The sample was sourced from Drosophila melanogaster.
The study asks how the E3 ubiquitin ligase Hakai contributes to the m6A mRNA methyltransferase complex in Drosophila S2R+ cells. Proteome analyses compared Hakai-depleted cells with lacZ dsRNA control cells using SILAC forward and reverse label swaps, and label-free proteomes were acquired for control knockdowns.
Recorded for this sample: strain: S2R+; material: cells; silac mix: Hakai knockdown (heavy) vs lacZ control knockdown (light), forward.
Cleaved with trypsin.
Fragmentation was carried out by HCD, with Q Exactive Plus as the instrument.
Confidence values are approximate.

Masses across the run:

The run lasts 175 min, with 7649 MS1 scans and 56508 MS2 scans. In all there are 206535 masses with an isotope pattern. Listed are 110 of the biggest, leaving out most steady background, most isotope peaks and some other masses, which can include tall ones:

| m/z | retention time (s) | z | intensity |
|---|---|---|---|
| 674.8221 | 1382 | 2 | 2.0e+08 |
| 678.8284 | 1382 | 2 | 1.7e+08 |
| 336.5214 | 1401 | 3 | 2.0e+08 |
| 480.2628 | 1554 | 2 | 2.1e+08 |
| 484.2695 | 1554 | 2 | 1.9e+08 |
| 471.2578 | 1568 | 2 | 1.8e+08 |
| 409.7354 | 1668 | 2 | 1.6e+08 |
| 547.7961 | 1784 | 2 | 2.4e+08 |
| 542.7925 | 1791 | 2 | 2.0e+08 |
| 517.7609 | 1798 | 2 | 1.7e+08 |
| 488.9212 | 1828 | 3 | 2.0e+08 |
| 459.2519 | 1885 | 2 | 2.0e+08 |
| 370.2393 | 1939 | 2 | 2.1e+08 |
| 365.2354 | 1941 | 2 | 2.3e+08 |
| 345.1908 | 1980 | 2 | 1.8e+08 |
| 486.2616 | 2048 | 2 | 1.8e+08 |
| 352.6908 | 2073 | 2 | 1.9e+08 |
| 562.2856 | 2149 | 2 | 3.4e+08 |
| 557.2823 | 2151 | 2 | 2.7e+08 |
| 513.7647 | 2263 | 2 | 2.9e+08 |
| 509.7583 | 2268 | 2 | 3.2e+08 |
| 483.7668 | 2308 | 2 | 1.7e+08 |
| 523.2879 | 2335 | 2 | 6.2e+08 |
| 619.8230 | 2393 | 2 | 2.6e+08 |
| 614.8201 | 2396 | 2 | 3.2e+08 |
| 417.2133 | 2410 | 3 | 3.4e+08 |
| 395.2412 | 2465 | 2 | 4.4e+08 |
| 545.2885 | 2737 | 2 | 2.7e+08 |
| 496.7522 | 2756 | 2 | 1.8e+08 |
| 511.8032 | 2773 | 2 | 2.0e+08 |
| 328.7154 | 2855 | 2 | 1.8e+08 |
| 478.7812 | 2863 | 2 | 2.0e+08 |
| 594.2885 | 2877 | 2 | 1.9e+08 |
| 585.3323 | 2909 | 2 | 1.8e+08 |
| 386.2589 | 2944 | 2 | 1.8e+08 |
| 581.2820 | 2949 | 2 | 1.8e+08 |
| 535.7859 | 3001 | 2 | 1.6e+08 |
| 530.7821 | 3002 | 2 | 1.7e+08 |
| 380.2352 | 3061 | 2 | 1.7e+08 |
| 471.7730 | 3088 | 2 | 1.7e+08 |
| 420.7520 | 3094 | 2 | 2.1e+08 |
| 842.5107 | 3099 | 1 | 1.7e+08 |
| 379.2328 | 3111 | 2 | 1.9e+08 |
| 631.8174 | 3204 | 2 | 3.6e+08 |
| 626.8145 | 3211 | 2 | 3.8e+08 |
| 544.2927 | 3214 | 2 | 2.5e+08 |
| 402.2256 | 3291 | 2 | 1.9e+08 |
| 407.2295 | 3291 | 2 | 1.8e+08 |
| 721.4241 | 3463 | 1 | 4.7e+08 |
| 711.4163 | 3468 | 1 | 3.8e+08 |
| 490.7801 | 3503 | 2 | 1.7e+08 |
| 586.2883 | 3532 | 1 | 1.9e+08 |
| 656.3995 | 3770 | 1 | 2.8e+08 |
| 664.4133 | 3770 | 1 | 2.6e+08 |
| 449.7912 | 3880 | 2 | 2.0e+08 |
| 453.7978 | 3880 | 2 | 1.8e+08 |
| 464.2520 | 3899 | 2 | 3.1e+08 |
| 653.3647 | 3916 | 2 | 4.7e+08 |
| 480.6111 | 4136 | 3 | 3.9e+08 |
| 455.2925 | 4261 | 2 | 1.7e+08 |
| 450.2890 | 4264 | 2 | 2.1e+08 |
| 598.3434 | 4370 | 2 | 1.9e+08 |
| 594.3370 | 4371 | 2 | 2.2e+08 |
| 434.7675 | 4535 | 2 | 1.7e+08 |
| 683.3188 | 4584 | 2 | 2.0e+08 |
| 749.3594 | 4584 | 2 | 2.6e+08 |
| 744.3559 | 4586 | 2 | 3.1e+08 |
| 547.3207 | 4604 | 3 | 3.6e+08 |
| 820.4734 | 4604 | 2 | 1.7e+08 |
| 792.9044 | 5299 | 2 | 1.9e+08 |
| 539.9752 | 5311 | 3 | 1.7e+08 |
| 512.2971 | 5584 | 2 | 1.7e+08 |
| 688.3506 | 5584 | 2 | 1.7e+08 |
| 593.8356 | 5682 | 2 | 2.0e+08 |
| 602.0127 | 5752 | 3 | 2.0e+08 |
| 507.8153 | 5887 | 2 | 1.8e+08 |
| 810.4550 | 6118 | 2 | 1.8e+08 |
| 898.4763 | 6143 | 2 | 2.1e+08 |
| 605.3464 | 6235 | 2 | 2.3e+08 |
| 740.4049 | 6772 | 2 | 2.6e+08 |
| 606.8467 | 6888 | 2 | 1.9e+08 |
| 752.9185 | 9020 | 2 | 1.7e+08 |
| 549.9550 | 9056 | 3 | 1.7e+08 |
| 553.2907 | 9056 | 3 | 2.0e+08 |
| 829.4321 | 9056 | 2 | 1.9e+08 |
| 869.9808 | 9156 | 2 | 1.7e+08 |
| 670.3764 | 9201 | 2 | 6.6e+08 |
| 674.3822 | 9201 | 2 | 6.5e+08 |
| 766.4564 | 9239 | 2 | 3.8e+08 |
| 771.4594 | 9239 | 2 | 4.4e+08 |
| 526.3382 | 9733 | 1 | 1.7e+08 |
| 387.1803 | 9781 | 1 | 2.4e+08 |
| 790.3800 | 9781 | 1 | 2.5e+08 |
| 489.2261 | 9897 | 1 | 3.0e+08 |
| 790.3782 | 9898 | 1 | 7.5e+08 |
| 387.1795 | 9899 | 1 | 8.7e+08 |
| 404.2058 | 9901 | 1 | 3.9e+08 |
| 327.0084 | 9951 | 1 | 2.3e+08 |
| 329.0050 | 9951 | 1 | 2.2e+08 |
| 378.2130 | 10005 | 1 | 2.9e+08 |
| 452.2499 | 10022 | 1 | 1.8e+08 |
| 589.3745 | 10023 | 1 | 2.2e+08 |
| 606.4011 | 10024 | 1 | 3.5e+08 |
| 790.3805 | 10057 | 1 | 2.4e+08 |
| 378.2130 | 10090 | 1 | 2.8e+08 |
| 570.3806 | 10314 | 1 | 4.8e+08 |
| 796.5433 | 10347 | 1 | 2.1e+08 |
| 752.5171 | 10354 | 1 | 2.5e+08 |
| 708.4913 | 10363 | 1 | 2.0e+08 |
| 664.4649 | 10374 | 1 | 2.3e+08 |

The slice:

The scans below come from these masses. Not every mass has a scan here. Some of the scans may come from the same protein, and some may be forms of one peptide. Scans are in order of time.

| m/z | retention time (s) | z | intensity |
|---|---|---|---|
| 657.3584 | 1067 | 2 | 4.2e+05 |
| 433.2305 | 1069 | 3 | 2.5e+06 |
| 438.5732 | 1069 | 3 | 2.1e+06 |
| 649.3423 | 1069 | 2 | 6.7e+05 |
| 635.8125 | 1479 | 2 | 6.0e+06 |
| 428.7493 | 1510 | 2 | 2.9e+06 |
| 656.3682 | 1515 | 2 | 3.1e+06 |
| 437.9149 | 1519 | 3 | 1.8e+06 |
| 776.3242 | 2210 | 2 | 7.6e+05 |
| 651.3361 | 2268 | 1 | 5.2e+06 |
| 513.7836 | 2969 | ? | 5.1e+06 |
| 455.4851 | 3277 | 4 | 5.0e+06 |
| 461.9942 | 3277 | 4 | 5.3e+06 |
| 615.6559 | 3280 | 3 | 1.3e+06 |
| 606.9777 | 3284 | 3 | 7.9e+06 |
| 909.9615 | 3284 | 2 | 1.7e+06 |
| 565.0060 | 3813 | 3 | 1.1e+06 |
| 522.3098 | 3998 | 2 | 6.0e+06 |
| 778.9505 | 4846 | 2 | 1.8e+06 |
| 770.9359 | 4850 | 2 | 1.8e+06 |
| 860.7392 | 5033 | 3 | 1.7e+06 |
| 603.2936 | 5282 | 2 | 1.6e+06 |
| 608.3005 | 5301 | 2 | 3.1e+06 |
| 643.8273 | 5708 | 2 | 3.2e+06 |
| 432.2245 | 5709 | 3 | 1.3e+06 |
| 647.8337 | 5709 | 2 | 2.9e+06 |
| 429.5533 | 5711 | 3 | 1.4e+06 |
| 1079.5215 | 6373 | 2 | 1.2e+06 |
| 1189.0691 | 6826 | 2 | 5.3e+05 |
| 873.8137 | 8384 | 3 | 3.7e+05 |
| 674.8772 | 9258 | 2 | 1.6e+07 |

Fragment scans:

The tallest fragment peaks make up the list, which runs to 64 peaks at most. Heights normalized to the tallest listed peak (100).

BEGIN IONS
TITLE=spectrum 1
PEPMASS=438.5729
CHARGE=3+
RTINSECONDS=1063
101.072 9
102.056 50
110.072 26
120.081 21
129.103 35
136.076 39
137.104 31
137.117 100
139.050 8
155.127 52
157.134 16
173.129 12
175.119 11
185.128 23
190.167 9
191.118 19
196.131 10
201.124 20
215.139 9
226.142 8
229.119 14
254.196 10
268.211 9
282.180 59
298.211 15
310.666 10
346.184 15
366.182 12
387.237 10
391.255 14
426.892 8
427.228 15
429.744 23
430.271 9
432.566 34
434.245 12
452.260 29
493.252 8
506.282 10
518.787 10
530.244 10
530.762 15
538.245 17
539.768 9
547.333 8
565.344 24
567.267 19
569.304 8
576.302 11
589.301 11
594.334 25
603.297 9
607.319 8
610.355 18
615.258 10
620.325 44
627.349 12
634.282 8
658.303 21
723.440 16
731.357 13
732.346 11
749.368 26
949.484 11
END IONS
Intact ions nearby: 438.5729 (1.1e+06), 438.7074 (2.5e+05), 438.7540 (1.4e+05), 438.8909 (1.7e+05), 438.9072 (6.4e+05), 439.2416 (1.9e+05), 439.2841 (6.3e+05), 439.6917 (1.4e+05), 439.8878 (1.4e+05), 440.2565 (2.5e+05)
Peak assignments:
102.056  E immonium
110.072  H immonium
137.117  y1-H2O
155.127  y1
196.131  y3(2+)
254.196  y2
310.666  y5(2+)
366.182  y6-H2O(2+)
391.255  y3
432.566  p-H2O(3+)
434.245  b4-H2O
452.260  b4
506.282  y4
530.762  b9(2+)
539.768  y9(2+)
547.333  b5-H2O
565.344  b5
589.301  y10(2+)
603.297  y5-NH3
620.325  y5
731.357  y6-H2O
732.346  y6-NH3
749.368  y6
949.484  y8
Rank 1: K[Label:13C(6)15N(2)]VESLENDHVK[Label:13C(6)15N(2)]
Chance of being right: 0.99
Protein: RING-type E3 ubiquitin transferase (CYC4, Q7K231)

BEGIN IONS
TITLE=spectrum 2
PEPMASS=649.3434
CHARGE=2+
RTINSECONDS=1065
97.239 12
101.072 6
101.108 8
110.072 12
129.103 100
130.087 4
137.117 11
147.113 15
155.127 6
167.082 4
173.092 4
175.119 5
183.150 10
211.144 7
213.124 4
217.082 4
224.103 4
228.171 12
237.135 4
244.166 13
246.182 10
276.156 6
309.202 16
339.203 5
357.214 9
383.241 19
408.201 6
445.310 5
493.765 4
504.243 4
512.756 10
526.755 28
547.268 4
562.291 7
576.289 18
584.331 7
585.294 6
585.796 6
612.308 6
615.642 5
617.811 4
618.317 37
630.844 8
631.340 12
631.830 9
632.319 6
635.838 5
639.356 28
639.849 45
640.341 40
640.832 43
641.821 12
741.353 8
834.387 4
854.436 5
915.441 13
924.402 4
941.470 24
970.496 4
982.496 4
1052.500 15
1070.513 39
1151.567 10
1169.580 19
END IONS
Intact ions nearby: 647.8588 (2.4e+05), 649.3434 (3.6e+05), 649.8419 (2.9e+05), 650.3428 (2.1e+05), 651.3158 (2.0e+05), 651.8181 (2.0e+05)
Peak assignments:
101.108  a1
110.072  H immonium
129.103  y1-H2O
130.087  y1-NH3
147.113  y1
211.144  b2-NH3
217.082  internal ES
228.171  b2
237.135  internal HV
246.182  y2
339.203  b3-H2O
357.214  b3
383.241  y3
526.755  b9(2+)
576.289  b10(2+)
585.294  y10(2+)
585.796  y10(2+) 13C
612.308  y5
640.341  p-H2O(2+)
640.832  p-NH3(2+)
741.353  y6
854.436  y7
915.441  b8
941.470  y8
1052.500  b9
1070.513  y9
1151.567  b10
1169.580  y10
Rank 1: KVESLENDHVK
Chance of being right: 0.99
Protein: RING-type E3 ubiquitin transferase (CYC4, Q7K231)

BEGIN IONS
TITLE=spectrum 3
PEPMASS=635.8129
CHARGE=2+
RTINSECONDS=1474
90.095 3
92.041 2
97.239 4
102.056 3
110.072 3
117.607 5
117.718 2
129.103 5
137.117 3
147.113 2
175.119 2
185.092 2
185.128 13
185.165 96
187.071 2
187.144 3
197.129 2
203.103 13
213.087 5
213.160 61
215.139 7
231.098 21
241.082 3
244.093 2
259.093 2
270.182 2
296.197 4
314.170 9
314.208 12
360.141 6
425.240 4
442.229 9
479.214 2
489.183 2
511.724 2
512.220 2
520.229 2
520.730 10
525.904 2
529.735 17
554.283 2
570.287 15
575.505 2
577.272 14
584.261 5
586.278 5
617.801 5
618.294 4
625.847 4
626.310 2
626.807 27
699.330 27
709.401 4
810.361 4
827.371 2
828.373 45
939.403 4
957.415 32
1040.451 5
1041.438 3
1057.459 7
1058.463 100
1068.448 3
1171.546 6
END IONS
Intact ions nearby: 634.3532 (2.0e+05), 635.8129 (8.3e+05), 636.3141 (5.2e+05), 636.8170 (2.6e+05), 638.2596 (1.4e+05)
Peak assignments:
102.056  E immonium
185.128  y1
185.165  a2
187.144  internal LT-CO
197.129  internal LT-H2O
203.103  internal TE-CO
213.087  internal TE-H2O
213.160  b2
215.139  internal LT
231.098  internal TE
241.082  internal EE-H2O
259.093  internal EE
296.197  b3-H2O
314.170  y2
314.208  b3
360.141  internal TEE
425.240  b4-H2O
442.229  y3
479.214  y7(2+)
489.183  internal TEEE
520.730  y8-H2O(2+)
529.735  y8(2+)
554.283  b5-H2O
570.287  y4
577.272  y9-H2O(2+)
586.278  y9(2+)
626.807  p-H2O(2+)
699.330  y5
810.361  y6-H2O
828.373  y6
939.403  y7-H2O
957.415  y7
1040.451  y8-H2O
1041.438  y8-NH3
1058.463  y8
1171.546  y9
Rank 1: VLTEEEQQER[Label:13C(6)15N(4)]
Chance of being right: 0.99
Protein: RING-type E3 ubiquitin transferase (CYC4, Q7K231)

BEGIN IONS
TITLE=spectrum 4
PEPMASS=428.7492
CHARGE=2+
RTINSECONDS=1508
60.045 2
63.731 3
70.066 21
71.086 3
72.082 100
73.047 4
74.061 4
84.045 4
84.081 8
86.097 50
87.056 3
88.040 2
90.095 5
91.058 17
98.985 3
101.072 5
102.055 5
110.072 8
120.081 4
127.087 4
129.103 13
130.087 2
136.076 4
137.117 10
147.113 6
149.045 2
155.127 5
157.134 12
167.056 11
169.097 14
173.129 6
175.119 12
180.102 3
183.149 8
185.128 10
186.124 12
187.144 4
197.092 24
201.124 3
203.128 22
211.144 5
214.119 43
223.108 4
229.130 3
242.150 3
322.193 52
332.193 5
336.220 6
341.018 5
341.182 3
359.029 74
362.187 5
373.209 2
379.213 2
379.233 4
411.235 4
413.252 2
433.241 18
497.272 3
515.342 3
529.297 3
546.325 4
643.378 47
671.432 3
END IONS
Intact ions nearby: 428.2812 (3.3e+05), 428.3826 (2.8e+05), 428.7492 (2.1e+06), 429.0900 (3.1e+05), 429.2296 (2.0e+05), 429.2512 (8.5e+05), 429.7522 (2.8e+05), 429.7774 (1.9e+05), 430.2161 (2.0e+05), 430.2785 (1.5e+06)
Peak assignments:
70.066  P immonium
72.082  V immonium
74.061  T immonium
84.045  Q-NH3 immonium
84.081  K-NH3 immonium
86.097  L/I immonium
87.056  N immonium
101.072  Q immonium
129.103  y1-H2O
130.087  y1-NH3
147.113  y1
183.149  internal PI-CO
186.124  a2
197.092  b2-NH3
211.144  internal PI
214.119  b2
322.193  y6(2+)
332.193  y3
379.213  y7(2+)
433.241  y4
497.272  internal PITGQ
529.297  y5-NH3
546.325  y5
643.378  y6
Rank 1: VNPITGQK
Chance of being right: 0.99
Protein: RING-type E3 ubiquitin transferase (CYC4, Q7K231)

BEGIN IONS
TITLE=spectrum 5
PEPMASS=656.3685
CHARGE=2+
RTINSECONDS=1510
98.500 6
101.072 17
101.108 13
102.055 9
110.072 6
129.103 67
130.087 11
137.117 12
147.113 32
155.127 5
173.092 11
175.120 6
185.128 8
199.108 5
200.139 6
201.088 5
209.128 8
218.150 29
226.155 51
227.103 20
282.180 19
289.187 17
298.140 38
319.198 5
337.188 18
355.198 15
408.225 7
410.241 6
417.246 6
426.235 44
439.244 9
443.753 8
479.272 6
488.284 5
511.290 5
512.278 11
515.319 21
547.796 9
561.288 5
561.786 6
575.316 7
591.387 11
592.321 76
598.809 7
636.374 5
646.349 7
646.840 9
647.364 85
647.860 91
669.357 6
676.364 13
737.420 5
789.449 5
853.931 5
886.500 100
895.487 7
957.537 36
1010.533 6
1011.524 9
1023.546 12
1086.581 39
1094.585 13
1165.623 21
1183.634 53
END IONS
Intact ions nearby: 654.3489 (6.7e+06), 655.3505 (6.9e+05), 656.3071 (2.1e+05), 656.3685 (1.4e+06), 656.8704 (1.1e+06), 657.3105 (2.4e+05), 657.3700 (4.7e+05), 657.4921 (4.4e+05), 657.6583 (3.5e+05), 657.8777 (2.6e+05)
Peak assignments:
101.072  Q immonium
101.108  a1
102.055  E immonium
129.103  y1-H2O
130.087  y1-NH3
147.113  y1
173.092  internal EA-CO
199.108  internal PE-CO
200.139  y2-H2O
201.088  internal EA
209.128  b2-NH3
218.150  y2
226.155  b2
227.103  internal PE
282.180  internal APL
289.187  y3
298.140  internal PEA
337.188  b3-H2O
355.198  b3
408.225  b4-H2O
417.246  y4
426.235  b4
439.244  b9-H2O(2+)
443.753  y9(2+)
479.272  y10(2+)
488.284  y5
512.278  b10(2+)
547.796  b11(2+)
575.316  y6
592.321  y12(2+)
636.374  b6
647.364  p-H2O(2+)
647.860  p-NH3(2+)
676.364  y7
737.420  b7
789.449  y8
886.500  y9
895.487  b9
957.537  y10
1023.546  b10
1086.581  y11
1094.585  b11
1165.623  b12
1183.634  y12
Rank 1: KPEAPLTSAQAAK
Chance of being right: 0.99
Protein: RING-type E3 ubiquitin transferase (CYC4, Q7K231)

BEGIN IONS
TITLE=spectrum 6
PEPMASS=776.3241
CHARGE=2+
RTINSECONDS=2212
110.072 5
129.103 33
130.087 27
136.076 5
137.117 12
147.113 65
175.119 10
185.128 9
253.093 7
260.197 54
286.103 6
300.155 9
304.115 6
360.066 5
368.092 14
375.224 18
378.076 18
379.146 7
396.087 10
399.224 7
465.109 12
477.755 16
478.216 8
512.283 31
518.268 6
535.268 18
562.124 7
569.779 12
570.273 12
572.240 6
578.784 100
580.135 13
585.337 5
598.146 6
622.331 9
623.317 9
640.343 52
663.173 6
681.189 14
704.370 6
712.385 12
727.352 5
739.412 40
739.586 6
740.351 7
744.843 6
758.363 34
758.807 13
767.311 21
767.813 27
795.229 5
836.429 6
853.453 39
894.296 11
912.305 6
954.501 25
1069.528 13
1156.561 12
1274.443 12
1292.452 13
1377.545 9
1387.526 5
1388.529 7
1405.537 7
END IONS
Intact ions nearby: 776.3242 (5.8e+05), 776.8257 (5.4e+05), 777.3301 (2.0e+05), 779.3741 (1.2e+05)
Peak assignments: -
Rank 1: unknown

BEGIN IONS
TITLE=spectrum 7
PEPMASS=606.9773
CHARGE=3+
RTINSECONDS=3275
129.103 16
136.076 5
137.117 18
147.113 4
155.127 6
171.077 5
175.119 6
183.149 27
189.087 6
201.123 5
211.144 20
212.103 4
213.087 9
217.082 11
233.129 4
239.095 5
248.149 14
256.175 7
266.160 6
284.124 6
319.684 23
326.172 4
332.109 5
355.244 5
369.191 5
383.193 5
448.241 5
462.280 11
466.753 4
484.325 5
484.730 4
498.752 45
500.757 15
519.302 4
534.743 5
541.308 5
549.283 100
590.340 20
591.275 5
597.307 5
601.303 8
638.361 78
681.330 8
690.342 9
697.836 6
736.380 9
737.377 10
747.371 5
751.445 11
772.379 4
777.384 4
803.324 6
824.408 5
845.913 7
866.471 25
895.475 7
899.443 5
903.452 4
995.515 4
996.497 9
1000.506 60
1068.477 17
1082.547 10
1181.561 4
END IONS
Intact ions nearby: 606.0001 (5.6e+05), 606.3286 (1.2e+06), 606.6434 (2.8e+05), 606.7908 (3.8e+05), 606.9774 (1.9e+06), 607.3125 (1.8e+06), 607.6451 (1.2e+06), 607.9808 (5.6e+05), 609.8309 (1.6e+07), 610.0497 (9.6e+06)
Peak assignments:
175.119  y1
448.241  y8(2+)
601.303  p-NH3(3+)
772.379  y13(2+)
845.913  y14(2+)
895.475  y8
Rank 1: KFEDEFKPNLTHTGR
Chance of being right: 0.90
Protein: RING-type E3 ubiquitin transferase (CYC4, Q7K231)
Probably mixed in: LPPNVVEESAR/2 at m/z 605.83, with b2 211.144, y5 591.275, y6 690.342, y8 903.452, y9 1000.506

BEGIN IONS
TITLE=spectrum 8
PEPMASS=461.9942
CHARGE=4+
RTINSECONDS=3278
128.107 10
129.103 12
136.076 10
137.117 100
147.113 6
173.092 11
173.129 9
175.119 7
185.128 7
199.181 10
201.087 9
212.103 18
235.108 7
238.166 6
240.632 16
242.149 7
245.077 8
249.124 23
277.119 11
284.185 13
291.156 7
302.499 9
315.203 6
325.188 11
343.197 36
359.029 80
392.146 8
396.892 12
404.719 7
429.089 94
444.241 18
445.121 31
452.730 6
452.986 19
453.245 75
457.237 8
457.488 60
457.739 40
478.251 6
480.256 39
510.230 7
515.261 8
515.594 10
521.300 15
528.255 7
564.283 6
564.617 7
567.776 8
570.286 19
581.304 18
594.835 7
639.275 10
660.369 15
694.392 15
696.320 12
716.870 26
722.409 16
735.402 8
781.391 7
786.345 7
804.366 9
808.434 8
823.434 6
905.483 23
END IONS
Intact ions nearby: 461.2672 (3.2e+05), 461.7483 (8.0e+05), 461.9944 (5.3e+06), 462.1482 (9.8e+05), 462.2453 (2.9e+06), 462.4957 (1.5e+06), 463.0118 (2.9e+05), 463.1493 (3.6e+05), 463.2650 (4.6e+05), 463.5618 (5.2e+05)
Peak assignments:
185.128  y1
212.103  internal PN
240.632  y4(2+)
242.149  y2
245.077  internal ED
249.124  internal FE-CO
277.119  internal FE
284.185  b2
291.156  y5(2+)
302.499  y8(3+)
325.188  y3-H2O
343.197  y3
392.146  internal FED
396.892  y10(3+)
404.719  y7(2+)
444.241  y8-H2O(2+)
453.245  y8(2+)
457.488  p-H2O(4+)
457.739  p-NH3(4+)
478.251  y12(3+)
480.256  y4
521.300  y9(2+)
528.255  b4
564.283  y5-NH3
567.776  b9-NH3(2+)
570.286  y14(3+)
581.304  y5
594.835  y10(2+)
694.392  y6
716.870  y12(2+)
781.391  y13(2+)
804.366  b6
808.434  y7
905.483  y8
Rank 1: K[Label:13C(6)15N(2)]FEDEFK[Label:13C(6)15N(2)]PNLTHTGR[Label:13C(6)15N(4)]
Chance of being right: 0.99
Protein: RING-type E3 ubiquitin transferase (CYC4, Q7K231)

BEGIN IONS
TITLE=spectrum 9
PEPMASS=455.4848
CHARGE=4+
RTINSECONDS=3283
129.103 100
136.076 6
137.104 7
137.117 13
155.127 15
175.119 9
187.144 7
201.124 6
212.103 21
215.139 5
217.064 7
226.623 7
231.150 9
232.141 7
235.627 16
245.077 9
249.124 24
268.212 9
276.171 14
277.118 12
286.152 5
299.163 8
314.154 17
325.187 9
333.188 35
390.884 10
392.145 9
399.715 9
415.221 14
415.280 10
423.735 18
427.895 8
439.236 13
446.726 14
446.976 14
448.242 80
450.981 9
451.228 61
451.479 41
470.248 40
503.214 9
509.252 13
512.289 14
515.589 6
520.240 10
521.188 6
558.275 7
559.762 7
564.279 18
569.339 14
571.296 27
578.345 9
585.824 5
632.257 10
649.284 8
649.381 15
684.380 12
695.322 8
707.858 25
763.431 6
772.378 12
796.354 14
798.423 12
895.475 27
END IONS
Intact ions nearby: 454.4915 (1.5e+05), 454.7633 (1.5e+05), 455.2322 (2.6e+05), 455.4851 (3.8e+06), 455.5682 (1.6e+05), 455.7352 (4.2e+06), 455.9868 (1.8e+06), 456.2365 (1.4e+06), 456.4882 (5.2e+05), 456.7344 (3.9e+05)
The same neutral mass as scan 7, at another charge and at about the same time. The peaks in common include that scan's y1, y8, y8(2+) and y13(2+).
Peak assignments:
175.119  y1
187.144  internal LT-CO
212.103  internal PN
215.139  internal LT
226.623  y4-H2O(2+)
232.141  y2
235.627  y4(2+)
245.077  internal ED
249.124  internal FE-CO
276.171  b2
277.118  internal FE
286.152  y5(2+)
299.163  y8(3+)
325.187  internal PNL
333.188  y3
390.884  y10(3+)
392.145  internal FED
399.715  y7(2+)
439.236  y8-H2O(2+)
448.242  y8(2+)
450.981  p-H2O(4+)
451.228  p-NH3(4+)
451.479  p-NH3(4+) 13C
470.248  y4
503.214  b4-NH3
512.289  y9(2+)
520.240  b4
521.188  internal FEDE
559.762  b9-NH3(2+)
564.279  y14(3+)
571.296  y5
585.824  y10(2+)
632.257  b5-NH3
649.284  b5
684.380  y6
707.858  y12(2+)
772.378  y13(2+)
796.354  b6
798.423  y7
895.475  y8
Rank 1: KFEDEFKPNLTHTGR
Chance of being right: 0.99
Protein: RING-type E3 ubiquitin transferase (CYC4, Q7K231)

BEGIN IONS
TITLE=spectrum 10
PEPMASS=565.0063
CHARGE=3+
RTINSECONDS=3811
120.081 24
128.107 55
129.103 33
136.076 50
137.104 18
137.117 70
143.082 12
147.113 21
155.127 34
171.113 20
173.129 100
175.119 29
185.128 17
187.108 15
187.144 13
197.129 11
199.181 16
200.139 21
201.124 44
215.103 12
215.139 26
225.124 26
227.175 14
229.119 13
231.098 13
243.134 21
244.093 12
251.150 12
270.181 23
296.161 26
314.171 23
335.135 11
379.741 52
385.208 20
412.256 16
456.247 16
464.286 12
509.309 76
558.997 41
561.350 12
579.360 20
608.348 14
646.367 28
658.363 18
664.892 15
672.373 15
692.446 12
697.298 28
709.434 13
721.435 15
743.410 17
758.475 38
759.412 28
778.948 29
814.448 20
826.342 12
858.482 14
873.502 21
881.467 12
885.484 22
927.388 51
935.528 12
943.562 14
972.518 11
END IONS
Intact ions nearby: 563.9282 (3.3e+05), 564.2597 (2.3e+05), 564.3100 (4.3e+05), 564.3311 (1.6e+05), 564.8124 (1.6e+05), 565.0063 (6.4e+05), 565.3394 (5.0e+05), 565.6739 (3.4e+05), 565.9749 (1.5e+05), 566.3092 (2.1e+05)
Peak assignments:
137.117  y1-H2O
155.127  y1
379.741  y6(2+)
558.997  p-H2O(3+)
561.350  b5-H2O
579.360  b5
608.348  y10(2+)
664.892  y11(2+)
692.446  b6
721.435  y12(2+)
758.475  y6
778.948  y13(2+)
873.502  y7
935.528  b8
Rank 1: K[Label:13C(6)15N(2)]DIITIQDPQK[Label:13C(6)15N(2)]LEK[Label:13C(6)15N(2)]
Chance of being right: 0.99
Protein: RING-type E3 ubiquitin transferase (CYC4, Q7K231)

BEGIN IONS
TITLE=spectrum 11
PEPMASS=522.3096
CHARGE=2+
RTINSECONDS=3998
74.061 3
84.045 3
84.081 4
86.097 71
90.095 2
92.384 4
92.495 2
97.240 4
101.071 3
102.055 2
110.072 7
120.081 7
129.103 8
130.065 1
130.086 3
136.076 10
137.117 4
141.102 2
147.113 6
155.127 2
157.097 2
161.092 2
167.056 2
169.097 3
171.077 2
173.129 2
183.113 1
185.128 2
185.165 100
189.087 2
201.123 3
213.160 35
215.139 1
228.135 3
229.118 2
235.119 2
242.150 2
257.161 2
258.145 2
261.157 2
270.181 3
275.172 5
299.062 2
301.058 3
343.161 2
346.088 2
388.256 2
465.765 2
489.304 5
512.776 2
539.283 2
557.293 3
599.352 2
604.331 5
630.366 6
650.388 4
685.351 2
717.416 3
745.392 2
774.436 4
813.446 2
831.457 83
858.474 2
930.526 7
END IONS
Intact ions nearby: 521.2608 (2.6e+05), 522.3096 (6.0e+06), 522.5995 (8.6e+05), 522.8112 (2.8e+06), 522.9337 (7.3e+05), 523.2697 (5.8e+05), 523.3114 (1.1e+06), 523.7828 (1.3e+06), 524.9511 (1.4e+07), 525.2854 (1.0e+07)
Peak assignments:
74.061  T immonium
84.045  Q-NH3 immonium
84.081  K-NH3 immonium
86.097  L/I immonium
101.071  Q immonium
129.103  y1-H2O
130.086  y1-NH3
147.113  y1
157.097  internal VG
185.165  a2
201.123  internal LD-CO
213.160  b2
215.139  internal TL
228.135  internal GGL
229.118  internal LD
242.150  internal LQ
257.161  y2-H2O
258.145  y2-NH3
270.181  b3
275.172  y2
343.161  internal GGLD
388.256  y3
465.765  y9(2+)
489.304  y4
604.331  y5
717.416  y6
774.436  y7
813.446  y8-H2O
831.457  y8
930.526  y9
Rank 1: LVGGLDTLQK
Chance of being right: 0.99
Protein: RING-type E3 ubiquitin transferase (CYC4, Q7K231)

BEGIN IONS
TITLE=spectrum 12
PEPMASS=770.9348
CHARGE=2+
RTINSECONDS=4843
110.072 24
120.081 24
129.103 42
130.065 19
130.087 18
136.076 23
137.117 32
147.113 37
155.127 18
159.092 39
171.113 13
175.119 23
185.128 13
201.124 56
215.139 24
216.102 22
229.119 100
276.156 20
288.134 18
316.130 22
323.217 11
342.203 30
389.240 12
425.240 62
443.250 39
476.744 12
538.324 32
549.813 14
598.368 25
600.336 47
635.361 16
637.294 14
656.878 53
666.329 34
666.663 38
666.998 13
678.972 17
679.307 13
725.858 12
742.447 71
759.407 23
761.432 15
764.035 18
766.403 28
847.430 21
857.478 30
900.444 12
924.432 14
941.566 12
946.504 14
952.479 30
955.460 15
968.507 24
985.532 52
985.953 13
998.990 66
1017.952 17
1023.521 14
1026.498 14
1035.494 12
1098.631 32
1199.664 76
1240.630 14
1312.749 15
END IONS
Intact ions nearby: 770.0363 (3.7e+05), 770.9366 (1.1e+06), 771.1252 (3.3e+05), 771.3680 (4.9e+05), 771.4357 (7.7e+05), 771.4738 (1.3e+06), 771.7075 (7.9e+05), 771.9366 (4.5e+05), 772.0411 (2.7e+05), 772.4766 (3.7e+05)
Peak assignments:
129.103  y1-H2O
130.087  y1-NH3
147.113  y1
201.124  a2
215.139  internal IT
229.119  b2
276.156  y2
342.203  b3
389.240  y3
425.240  b4-H2O
443.250  b4
538.324  b5-H2O
549.813  y9(2+)
600.336  y10(2+)
656.878  y11(2+)
742.447  y6
857.478  y7
968.507  y8-NH3
985.532  y8
1199.664  y10
1312.749  y11
Rank 1: DIITIQDPQKLEK
Chance of being right: 0.99
Protein: RING-type E3 ubiquitin transferase (CYC4, Q7K231)

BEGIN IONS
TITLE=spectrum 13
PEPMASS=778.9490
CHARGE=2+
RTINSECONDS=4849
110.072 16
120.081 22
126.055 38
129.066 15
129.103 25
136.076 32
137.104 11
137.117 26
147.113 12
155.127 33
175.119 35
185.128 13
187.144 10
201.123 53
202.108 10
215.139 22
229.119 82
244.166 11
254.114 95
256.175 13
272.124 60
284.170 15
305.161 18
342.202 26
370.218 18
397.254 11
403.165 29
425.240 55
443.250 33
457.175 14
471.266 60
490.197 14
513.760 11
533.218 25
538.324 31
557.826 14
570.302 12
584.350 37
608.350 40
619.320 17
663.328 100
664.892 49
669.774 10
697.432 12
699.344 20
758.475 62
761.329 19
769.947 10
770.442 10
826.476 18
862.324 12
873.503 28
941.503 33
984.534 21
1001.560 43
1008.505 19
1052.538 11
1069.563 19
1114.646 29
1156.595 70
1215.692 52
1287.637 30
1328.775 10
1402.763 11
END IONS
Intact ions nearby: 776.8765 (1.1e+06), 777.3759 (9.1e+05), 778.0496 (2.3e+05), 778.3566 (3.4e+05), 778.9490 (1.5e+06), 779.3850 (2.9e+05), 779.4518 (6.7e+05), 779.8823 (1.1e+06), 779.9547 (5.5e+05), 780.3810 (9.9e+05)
Against scan 12, this peptide measures about 16.03 Da heavier. Shared peaks include that scan's b2, b3 and b4. Shifted by that mass, divided by the ion's charge: scan 12's y6 to 758.475, y7 to 873.503, y8 to 1001.560, y9(2+) to 557.826, y10 to 1215.692.
Peak assignments:
137.117  y1-H2O
155.127  y1
201.123  a2
229.119  b2
284.170  y2
342.202  b3
397.254  y3
425.240  b4-H2O
443.250  b4
538.324  b5-H2O
557.826  y9(2+)
608.350  y10(2+)
664.892  y11(2+)
758.475  y6
769.947  p-H2O(2+)
770.442  p-NH3(2+)
873.503  y7
984.534  y8-NH3
1001.560  y8
1114.646  y9
1215.692  y10
1328.775  y11
1402.763  b12
Rank 1: DIITIQDPQK[Label:13C(6)15N(2)]LEK[Label:13C(6)15N(2)]
Chance of being right: 0.99
Protein: RING-type E3 ubiquitin transferase (CYC4, Q7K231)

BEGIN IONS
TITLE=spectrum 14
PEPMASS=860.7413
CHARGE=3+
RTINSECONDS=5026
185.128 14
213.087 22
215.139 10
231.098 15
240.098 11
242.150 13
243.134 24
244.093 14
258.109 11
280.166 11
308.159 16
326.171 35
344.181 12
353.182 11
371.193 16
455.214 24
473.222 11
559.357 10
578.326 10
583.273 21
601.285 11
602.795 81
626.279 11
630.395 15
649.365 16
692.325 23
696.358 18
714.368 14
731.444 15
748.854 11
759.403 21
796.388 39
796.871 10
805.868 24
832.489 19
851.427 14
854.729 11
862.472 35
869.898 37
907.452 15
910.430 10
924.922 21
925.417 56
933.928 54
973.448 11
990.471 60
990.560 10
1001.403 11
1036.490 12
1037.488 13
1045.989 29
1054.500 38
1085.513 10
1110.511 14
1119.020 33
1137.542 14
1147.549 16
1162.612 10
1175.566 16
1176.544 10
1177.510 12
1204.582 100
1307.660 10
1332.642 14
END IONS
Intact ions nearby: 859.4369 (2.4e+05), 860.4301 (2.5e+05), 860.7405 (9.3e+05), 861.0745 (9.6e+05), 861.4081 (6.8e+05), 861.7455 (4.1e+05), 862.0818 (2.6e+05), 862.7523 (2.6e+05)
Peak assignments:
213.087  b2-H2O
215.139  internal TL
231.098  b2
240.098  internal EQ-H2O
242.150  internal QL
243.134  internal LE
244.093  internal QD
258.109  internal EQ
326.171  b3-H2O
344.181  b3
353.182  internal LEQ-H2O
371.193  internal LEQ
455.214  b4-H2O
473.222  b4
578.326  y5
583.273  b5-H2O
601.285  b5
602.795  y11(2+)
649.365  y6
696.358  b6-H2O
714.368  b6
796.871  y14-H2O(2+)
805.868  y14(2+)
869.898  y15(2+)
907.452  y8
924.922  y16-H2O(2+)
925.417  y16-NH3(2+)
933.928  y16(2+)
990.471  y17(2+)
1036.490  y9
1037.488  y9 13C
1045.989  y18-NH3(2+)
1054.500  y18(2+)
1085.513  b9
1110.511  y19-NH3(2+)
1119.020  y19(2+)
1175.566  y20(2+)
1204.582  y11
1332.642  y12
Rank 1: ETLEQLQQDYQPAEEEASTSKR
Chance of being right: 0.99
Protein: RING-type E3 ubiquitin transferase (CYC4, Q7K231)

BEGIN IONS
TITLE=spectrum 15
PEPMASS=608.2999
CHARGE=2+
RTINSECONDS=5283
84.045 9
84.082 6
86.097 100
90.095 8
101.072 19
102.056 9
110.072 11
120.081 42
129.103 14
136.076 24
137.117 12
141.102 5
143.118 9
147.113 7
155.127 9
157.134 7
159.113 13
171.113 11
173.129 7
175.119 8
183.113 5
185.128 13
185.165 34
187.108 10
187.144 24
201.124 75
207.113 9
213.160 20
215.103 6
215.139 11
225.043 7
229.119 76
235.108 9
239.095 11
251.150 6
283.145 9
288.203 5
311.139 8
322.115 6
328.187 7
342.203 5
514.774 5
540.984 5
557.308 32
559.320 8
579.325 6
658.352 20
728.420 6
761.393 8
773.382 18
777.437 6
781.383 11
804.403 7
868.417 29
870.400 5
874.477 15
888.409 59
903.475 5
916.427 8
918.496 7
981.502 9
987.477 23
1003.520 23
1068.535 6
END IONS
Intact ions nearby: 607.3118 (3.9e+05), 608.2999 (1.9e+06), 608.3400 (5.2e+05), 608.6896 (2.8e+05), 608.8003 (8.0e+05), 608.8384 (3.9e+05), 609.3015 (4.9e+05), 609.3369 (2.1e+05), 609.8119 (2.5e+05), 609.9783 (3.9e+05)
Peak assignments:
84.045  Q-NH3 immonium
86.097  L/I immonium
101.072  Q immonium
120.081  F immonium
185.128  y1
185.165  internal LV-CO
187.108  internal VD-CO
201.124  a2
213.160  internal LV
215.103  internal VD
229.119  b2
328.187  b3
557.308  y4
658.352  y5
773.382  y6
870.400  y7-H2O
888.409  y7
987.477  y8
Rank 1: DLVDDTPFQR[Label:13C(6)15N(4)]
Chance of being right: 0.99
Protein: RING-type E3 ubiquitin transferase (CYC4, Q7K231)

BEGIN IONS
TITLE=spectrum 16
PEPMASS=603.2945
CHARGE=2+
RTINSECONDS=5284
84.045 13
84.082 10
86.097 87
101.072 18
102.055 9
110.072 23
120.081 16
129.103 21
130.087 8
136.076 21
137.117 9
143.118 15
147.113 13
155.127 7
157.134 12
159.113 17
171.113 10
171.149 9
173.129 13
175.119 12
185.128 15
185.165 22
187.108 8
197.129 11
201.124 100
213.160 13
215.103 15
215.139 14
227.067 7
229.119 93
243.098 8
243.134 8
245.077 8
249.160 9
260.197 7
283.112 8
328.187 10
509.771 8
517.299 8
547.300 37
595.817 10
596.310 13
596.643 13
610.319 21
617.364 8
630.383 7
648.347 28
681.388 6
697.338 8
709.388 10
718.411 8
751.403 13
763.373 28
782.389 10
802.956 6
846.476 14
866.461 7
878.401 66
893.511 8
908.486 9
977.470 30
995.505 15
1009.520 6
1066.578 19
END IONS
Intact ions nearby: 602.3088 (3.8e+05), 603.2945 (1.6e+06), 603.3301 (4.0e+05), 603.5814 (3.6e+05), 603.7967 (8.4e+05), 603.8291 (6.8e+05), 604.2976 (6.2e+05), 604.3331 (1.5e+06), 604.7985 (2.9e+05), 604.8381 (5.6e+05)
Against scan 15, the neutral mass is about 10.01 Da lighter. The peaks in common include scan 15's b2 and b3. Shifted by that mass: that scan's y1 to 175.119, y4 to 547.300, y5 to 648.347, y6 to 763.373, y7 to 878.401.
Peak assignments:
84.045  Q-NH3 immonium
86.097  L/I immonium
101.072  Q immonium
120.081  F immonium
175.119  y1
185.165  internal LV-CO
187.108  internal VD-CO
201.124  a2
213.160  internal LV
215.103  internal VD
229.119  b2
328.187  b3
547.300  y4
648.347  y5
763.373  y6
878.401  y7
977.470  y8
Rank 1: DLVDDTPFQR
Chance of being right: 0.95
Protein: RING-type E3 ubiquitin transferase (CYC4, Q7K231)

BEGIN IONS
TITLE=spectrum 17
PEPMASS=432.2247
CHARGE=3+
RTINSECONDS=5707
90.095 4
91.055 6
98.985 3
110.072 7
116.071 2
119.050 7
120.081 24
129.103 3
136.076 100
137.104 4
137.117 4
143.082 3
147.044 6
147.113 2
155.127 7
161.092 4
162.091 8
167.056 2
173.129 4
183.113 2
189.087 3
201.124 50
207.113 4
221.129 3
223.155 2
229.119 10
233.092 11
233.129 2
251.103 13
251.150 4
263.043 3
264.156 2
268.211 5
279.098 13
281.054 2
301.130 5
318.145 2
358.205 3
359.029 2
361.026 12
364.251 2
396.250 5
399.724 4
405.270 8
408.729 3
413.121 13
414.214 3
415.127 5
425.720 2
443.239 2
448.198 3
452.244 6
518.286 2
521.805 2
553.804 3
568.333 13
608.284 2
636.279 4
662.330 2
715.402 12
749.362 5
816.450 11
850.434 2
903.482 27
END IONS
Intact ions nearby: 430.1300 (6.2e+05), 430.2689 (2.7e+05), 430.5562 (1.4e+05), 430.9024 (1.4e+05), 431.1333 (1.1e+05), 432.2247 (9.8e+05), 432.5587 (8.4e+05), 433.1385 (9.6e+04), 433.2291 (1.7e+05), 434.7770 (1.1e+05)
Peak assignments:
110.072  H immonium
120.081  F immonium
136.076  Y immonium
137.117  y1-H2O
155.127  y1
161.092  internal ST-CO
173.129  internal IS-CO
183.113  internal IS-H2O
189.087  internal ST
201.124  internal IS
223.155  internal HI-CO
229.119  internal DI
251.103  a2
251.150  internal HI
268.211  y2
279.098  b2
301.130  internal YH
358.205  y5(2+)
399.724  y6-H2O(2+)
405.270  y3
408.729  y6(2+)
414.214  internal YHI
443.239  y7-H2O(2+)
448.198  internal FYH
452.244  y7(2+)
568.333  y4
715.402  y5
816.450  y6
903.482  y7
Rank 1: YDISTFYHIK[Label:13C(6)15N(2)]
Chance of being right: 0.99
Protein: RING-type E3 ubiquitin transferase (CYC4, Q7K231)

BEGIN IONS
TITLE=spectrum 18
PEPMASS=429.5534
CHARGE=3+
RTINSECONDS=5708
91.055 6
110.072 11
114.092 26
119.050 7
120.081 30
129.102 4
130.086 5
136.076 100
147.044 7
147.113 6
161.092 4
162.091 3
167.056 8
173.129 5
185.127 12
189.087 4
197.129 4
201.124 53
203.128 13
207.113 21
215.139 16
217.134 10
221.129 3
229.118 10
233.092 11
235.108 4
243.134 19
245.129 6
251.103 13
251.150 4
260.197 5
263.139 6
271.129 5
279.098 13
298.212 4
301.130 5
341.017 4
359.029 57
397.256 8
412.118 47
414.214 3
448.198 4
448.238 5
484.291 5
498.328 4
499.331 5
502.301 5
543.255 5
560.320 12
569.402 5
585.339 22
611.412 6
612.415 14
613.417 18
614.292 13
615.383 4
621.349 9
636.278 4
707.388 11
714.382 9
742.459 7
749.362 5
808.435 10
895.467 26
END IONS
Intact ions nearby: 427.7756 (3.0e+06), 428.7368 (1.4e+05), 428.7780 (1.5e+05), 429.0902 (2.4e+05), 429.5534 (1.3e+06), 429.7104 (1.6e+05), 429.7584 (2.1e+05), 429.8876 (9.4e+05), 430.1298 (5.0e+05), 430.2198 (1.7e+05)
Relative to scan 17, this peptide measures about 8.01 Da lighter. Recurring here: that scan's b2. Shifted by that mass: scan 17's y1 to 147.113, y2 to 260.197, y3 to 397.256, y4 to 560.320, y5 to 707.388.
Peak assignments:
110.072  H immonium
120.081  F immonium
129.102  y1-H2O
130.086  y1-NH3
136.076  Y immonium
147.113  y1
251.103  a2
260.197  y2
279.098  b2
397.256  y3
414.214  internal YHI
448.198  internal FYH
448.238  y7(2+)
560.320  y4
707.388  y5
808.435  y6
895.467  y7
Rank 1: YDISTFYHIK
Chance of being right: 0.99
Protein: RING-type E3 ubiquitin transferase (CYC4, Q7K231)

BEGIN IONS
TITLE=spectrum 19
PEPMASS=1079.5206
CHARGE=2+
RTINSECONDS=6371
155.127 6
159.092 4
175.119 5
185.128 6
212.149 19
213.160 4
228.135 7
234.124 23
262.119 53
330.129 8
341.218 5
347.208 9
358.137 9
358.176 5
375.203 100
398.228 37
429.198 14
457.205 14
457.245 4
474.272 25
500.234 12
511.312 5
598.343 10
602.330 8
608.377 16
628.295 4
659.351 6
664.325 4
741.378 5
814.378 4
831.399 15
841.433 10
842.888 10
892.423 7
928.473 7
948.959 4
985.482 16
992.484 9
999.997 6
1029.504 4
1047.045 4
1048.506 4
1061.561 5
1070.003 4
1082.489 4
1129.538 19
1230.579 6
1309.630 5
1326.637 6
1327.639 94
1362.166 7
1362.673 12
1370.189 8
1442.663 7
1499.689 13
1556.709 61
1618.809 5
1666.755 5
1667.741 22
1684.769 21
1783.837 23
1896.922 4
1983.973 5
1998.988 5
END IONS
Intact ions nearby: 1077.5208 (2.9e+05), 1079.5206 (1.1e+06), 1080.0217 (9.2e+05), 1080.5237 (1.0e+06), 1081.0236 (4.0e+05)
Peak assignments:
155.127  y1
159.092  W immonium
212.149  y2
213.160  internal IV
228.135  internal VQ
234.124  a2
262.119  b2
341.218  internal IVQ
347.208  a3
358.137  internal QGGD
358.176  b3-NH3
375.203  b3
398.228  y3
457.245  b4-NH3
474.272  b4
511.312  y4
598.343  y5
602.330  b5
659.351  b6
664.325  y14(2+)
814.378  b8-NH3
831.399  b8
841.433  y8
842.888  y18(2+)
892.423  y19(2+)
948.959  y20(2+)
985.482  y10
1029.504  b10
1129.538  y12
1230.579  b13
1309.630  y14-H2O
1327.639  y14
1442.663  y15
1499.689  y16
1556.709  y17
1666.755  y18-H2O
1667.741  y18-NH3
1684.769  y18
1783.837  y19
1896.922  y20
Rank 1: NFIVQGGDPTGSGSGGESIWGK[Label:13C(6)15N(2)]
Chance of being right: 0.99
Protein: RING-type E3 ubiquitin transferase (CYC4, Q7K231)

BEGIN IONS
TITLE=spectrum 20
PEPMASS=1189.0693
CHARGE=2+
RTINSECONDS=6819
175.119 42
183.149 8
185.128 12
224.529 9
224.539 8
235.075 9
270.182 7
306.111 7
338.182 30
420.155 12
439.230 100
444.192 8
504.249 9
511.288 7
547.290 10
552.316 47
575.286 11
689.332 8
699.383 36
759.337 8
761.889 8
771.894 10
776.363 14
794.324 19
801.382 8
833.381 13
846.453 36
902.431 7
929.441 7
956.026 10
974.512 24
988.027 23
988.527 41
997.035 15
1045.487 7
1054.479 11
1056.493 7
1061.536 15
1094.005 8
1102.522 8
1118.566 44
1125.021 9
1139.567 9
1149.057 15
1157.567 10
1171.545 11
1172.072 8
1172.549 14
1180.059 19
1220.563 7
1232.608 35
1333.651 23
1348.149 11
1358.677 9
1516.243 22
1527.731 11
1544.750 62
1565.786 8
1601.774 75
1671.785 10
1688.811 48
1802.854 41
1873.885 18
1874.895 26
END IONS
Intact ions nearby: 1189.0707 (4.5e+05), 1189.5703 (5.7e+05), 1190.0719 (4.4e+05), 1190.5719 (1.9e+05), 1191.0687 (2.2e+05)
Peak assignments:
175.119  y1
235.075  internal SM[Oxidation]
270.182  b3
306.111  internal SM[Oxidation]A
338.182  y2
420.155  internal SM[Oxidation]AN
439.230  y3
504.249  b5
511.288  b6-CH4SO
547.290  a6
552.316  y4
575.286  b6
689.332  b7
699.383  y5
759.337  b8-NH3
776.363  b8
833.381  b9
846.453  y6
974.512  y7
1054.479  y19(2+)
1061.536  y8
1118.566  y9
1180.059  p-H2O(2+)
1232.608  y10
1333.651  y11
1527.731  y13-NH3
1544.750  y13
1601.774  y14
1671.785  y15-NH3
1688.811  y15
1802.854  y16
1873.885  y17
1874.895  b19-CH4SO
Rank 1: GVLSM[Oxidation]ANSGPNTNGSQFFITYR
Chance of being right: 0.99
Protein: RING-type E3 ubiquitin transferase (CYC4, Q7K231)

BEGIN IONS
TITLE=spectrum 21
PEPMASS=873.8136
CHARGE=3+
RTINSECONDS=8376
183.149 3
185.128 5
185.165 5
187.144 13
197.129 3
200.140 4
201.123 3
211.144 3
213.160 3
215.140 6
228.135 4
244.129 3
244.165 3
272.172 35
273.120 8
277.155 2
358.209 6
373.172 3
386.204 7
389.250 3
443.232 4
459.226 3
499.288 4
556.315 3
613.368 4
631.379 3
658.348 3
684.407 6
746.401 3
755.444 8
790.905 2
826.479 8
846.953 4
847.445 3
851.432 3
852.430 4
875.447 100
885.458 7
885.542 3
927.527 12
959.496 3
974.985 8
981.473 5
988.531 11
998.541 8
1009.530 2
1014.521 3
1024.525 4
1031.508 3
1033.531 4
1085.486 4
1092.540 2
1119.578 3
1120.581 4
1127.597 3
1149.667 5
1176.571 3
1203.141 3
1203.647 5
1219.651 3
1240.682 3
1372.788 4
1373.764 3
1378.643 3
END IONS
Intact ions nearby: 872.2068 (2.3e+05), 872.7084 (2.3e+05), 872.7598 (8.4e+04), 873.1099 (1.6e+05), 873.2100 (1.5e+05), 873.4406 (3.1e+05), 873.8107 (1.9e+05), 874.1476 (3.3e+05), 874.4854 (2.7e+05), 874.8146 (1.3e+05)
Peak assignments:
187.144  a2
197.129  b2-H2O
215.140  b2
244.129  internal TAA
272.172  y2
613.368  y5
684.407  y6
755.444  y7
826.479  y8
846.953  b16(2+)
927.527  y9
1149.667  b11
1203.141  y23(2+)
1203.647  y23(2+) 13C
Rank 1: TISSVLQAHVISNDNLTAAALLDPR
Chance of being right: 0.90
Protein: DREF transcription factor (Dref, O96083)

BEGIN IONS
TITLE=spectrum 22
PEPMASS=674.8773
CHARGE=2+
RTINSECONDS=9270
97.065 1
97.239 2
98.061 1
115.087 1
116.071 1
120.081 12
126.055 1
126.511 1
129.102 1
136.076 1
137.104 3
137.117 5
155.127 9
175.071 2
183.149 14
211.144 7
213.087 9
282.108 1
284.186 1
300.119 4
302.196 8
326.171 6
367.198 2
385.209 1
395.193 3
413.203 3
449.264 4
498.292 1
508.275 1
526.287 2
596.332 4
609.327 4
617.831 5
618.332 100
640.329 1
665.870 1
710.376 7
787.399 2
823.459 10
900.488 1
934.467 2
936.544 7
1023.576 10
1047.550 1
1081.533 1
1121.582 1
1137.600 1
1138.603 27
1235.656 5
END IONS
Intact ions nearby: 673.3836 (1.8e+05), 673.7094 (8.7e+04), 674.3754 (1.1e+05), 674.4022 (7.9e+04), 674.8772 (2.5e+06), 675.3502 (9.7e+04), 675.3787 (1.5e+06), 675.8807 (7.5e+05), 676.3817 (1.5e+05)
Peak assignments: -
Rank 1: no reliable match

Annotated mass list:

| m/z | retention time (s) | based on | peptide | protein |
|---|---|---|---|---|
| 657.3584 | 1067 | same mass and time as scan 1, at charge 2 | K[Label:13C(6)15N(2)]VESLENDHVK[Label:13C(6)15N(2)] | CYC4 |
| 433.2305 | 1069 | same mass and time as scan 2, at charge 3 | KVESLENDHVK | CYC4 |
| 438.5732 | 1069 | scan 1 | K[Label:13C(6)15N(2)]VESLENDHVK[Label:13C(6)15N(2)] | CYC4 |
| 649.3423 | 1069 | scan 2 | KVESLENDHVK | CYC4 |
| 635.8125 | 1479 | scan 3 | VLTEEEQQER[Label:13C(6)15N(4)] | CYC4 |
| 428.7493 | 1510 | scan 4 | VNPITGQK | CYC4 |
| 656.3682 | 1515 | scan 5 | KPEAPLTSAQAAK | CYC4 |
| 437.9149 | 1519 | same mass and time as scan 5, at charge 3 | KPEAPLTSAQAAK | CYC4 |
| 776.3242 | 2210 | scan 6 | unknown | - |
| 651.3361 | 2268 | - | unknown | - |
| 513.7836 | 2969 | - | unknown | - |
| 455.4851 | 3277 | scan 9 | KFEDEFKPNLTHTGR | CYC4 |
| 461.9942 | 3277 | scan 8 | K[Label:13C(6)15N(2)]FEDEFK[Label:13C(6)15N(2)]PNLTHTGR[Label:13C(6)15N(4)] | CYC4 |
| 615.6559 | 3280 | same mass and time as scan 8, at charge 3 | K[Label:13C(6)15N(2)]FEDEFK[Label:13C(6)15N(2)]PNLTHTGR[Label:13C(6)15N(4)] | CYC4 |
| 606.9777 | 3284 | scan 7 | KFEDEFKPNLTHTGR | CYC4 |
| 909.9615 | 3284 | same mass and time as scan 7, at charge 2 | KFEDEFKPNLTHTGR | CYC4 |
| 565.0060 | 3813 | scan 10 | K[Label:13C(6)15N(2)]DIITIQDPQK[Label:13C(6)15N(2)]LEK[Label:13C(6)15N(2)] | CYC4 |
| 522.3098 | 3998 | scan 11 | LVGGLDTLQK | CYC4 |
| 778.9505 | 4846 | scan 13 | DIITIQDPQK[Label:13C(6)15N(2)]LEK[Label:13C(6)15N(2)] | CYC4 |
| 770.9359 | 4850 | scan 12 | DIITIQDPQKLEK | CYC4 |
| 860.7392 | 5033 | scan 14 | ETLEQLQQDYQPAEEEASTSKR | CYC4 |
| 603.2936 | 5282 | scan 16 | DLVDDTPFQR | CYC4 |
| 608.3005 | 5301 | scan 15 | DLVDDTPFQR[Label:13C(6)15N(4)] | CYC4 |
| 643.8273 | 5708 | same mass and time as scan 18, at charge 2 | YDISTFYHIK | CYC4 |
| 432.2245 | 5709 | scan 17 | YDISTFYHIK[Label:13C(6)15N(2)] | CYC4 |
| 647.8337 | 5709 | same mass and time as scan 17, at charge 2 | YDISTFYHIK[Label:13C(6)15N(2)] | CYC4 |
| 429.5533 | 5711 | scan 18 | YDISTFYHIK | CYC4 |
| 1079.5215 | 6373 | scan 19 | NFIVQGGDPTGSGSGGESIWGK[Label:13C(6)15N(2)] | CYC4 |
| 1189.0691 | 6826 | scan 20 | GVLSM[Oxidation]ANSGPNTNGSQFFITYR | CYC4 |
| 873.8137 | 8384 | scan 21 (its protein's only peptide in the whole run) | TISSVLQAHVISNDNLTAAALLDPR | Dref (rests on one peptide) |
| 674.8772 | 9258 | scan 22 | unknown | - |

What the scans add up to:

- Scans 1, 2, 3, 4, 5, 7, 8, 9, 10, 11, 12, 13, 14, 15, 16, 17, 18, 19 and 20: 13 peptides of RING-type E3 ubiquitin transferase (CYC4, Q7K231). These scans cover residues 26-36, 78-85, 146-179, 184-193, 210-231, 327-385, 400-409 and 491-503 of its 517 residues.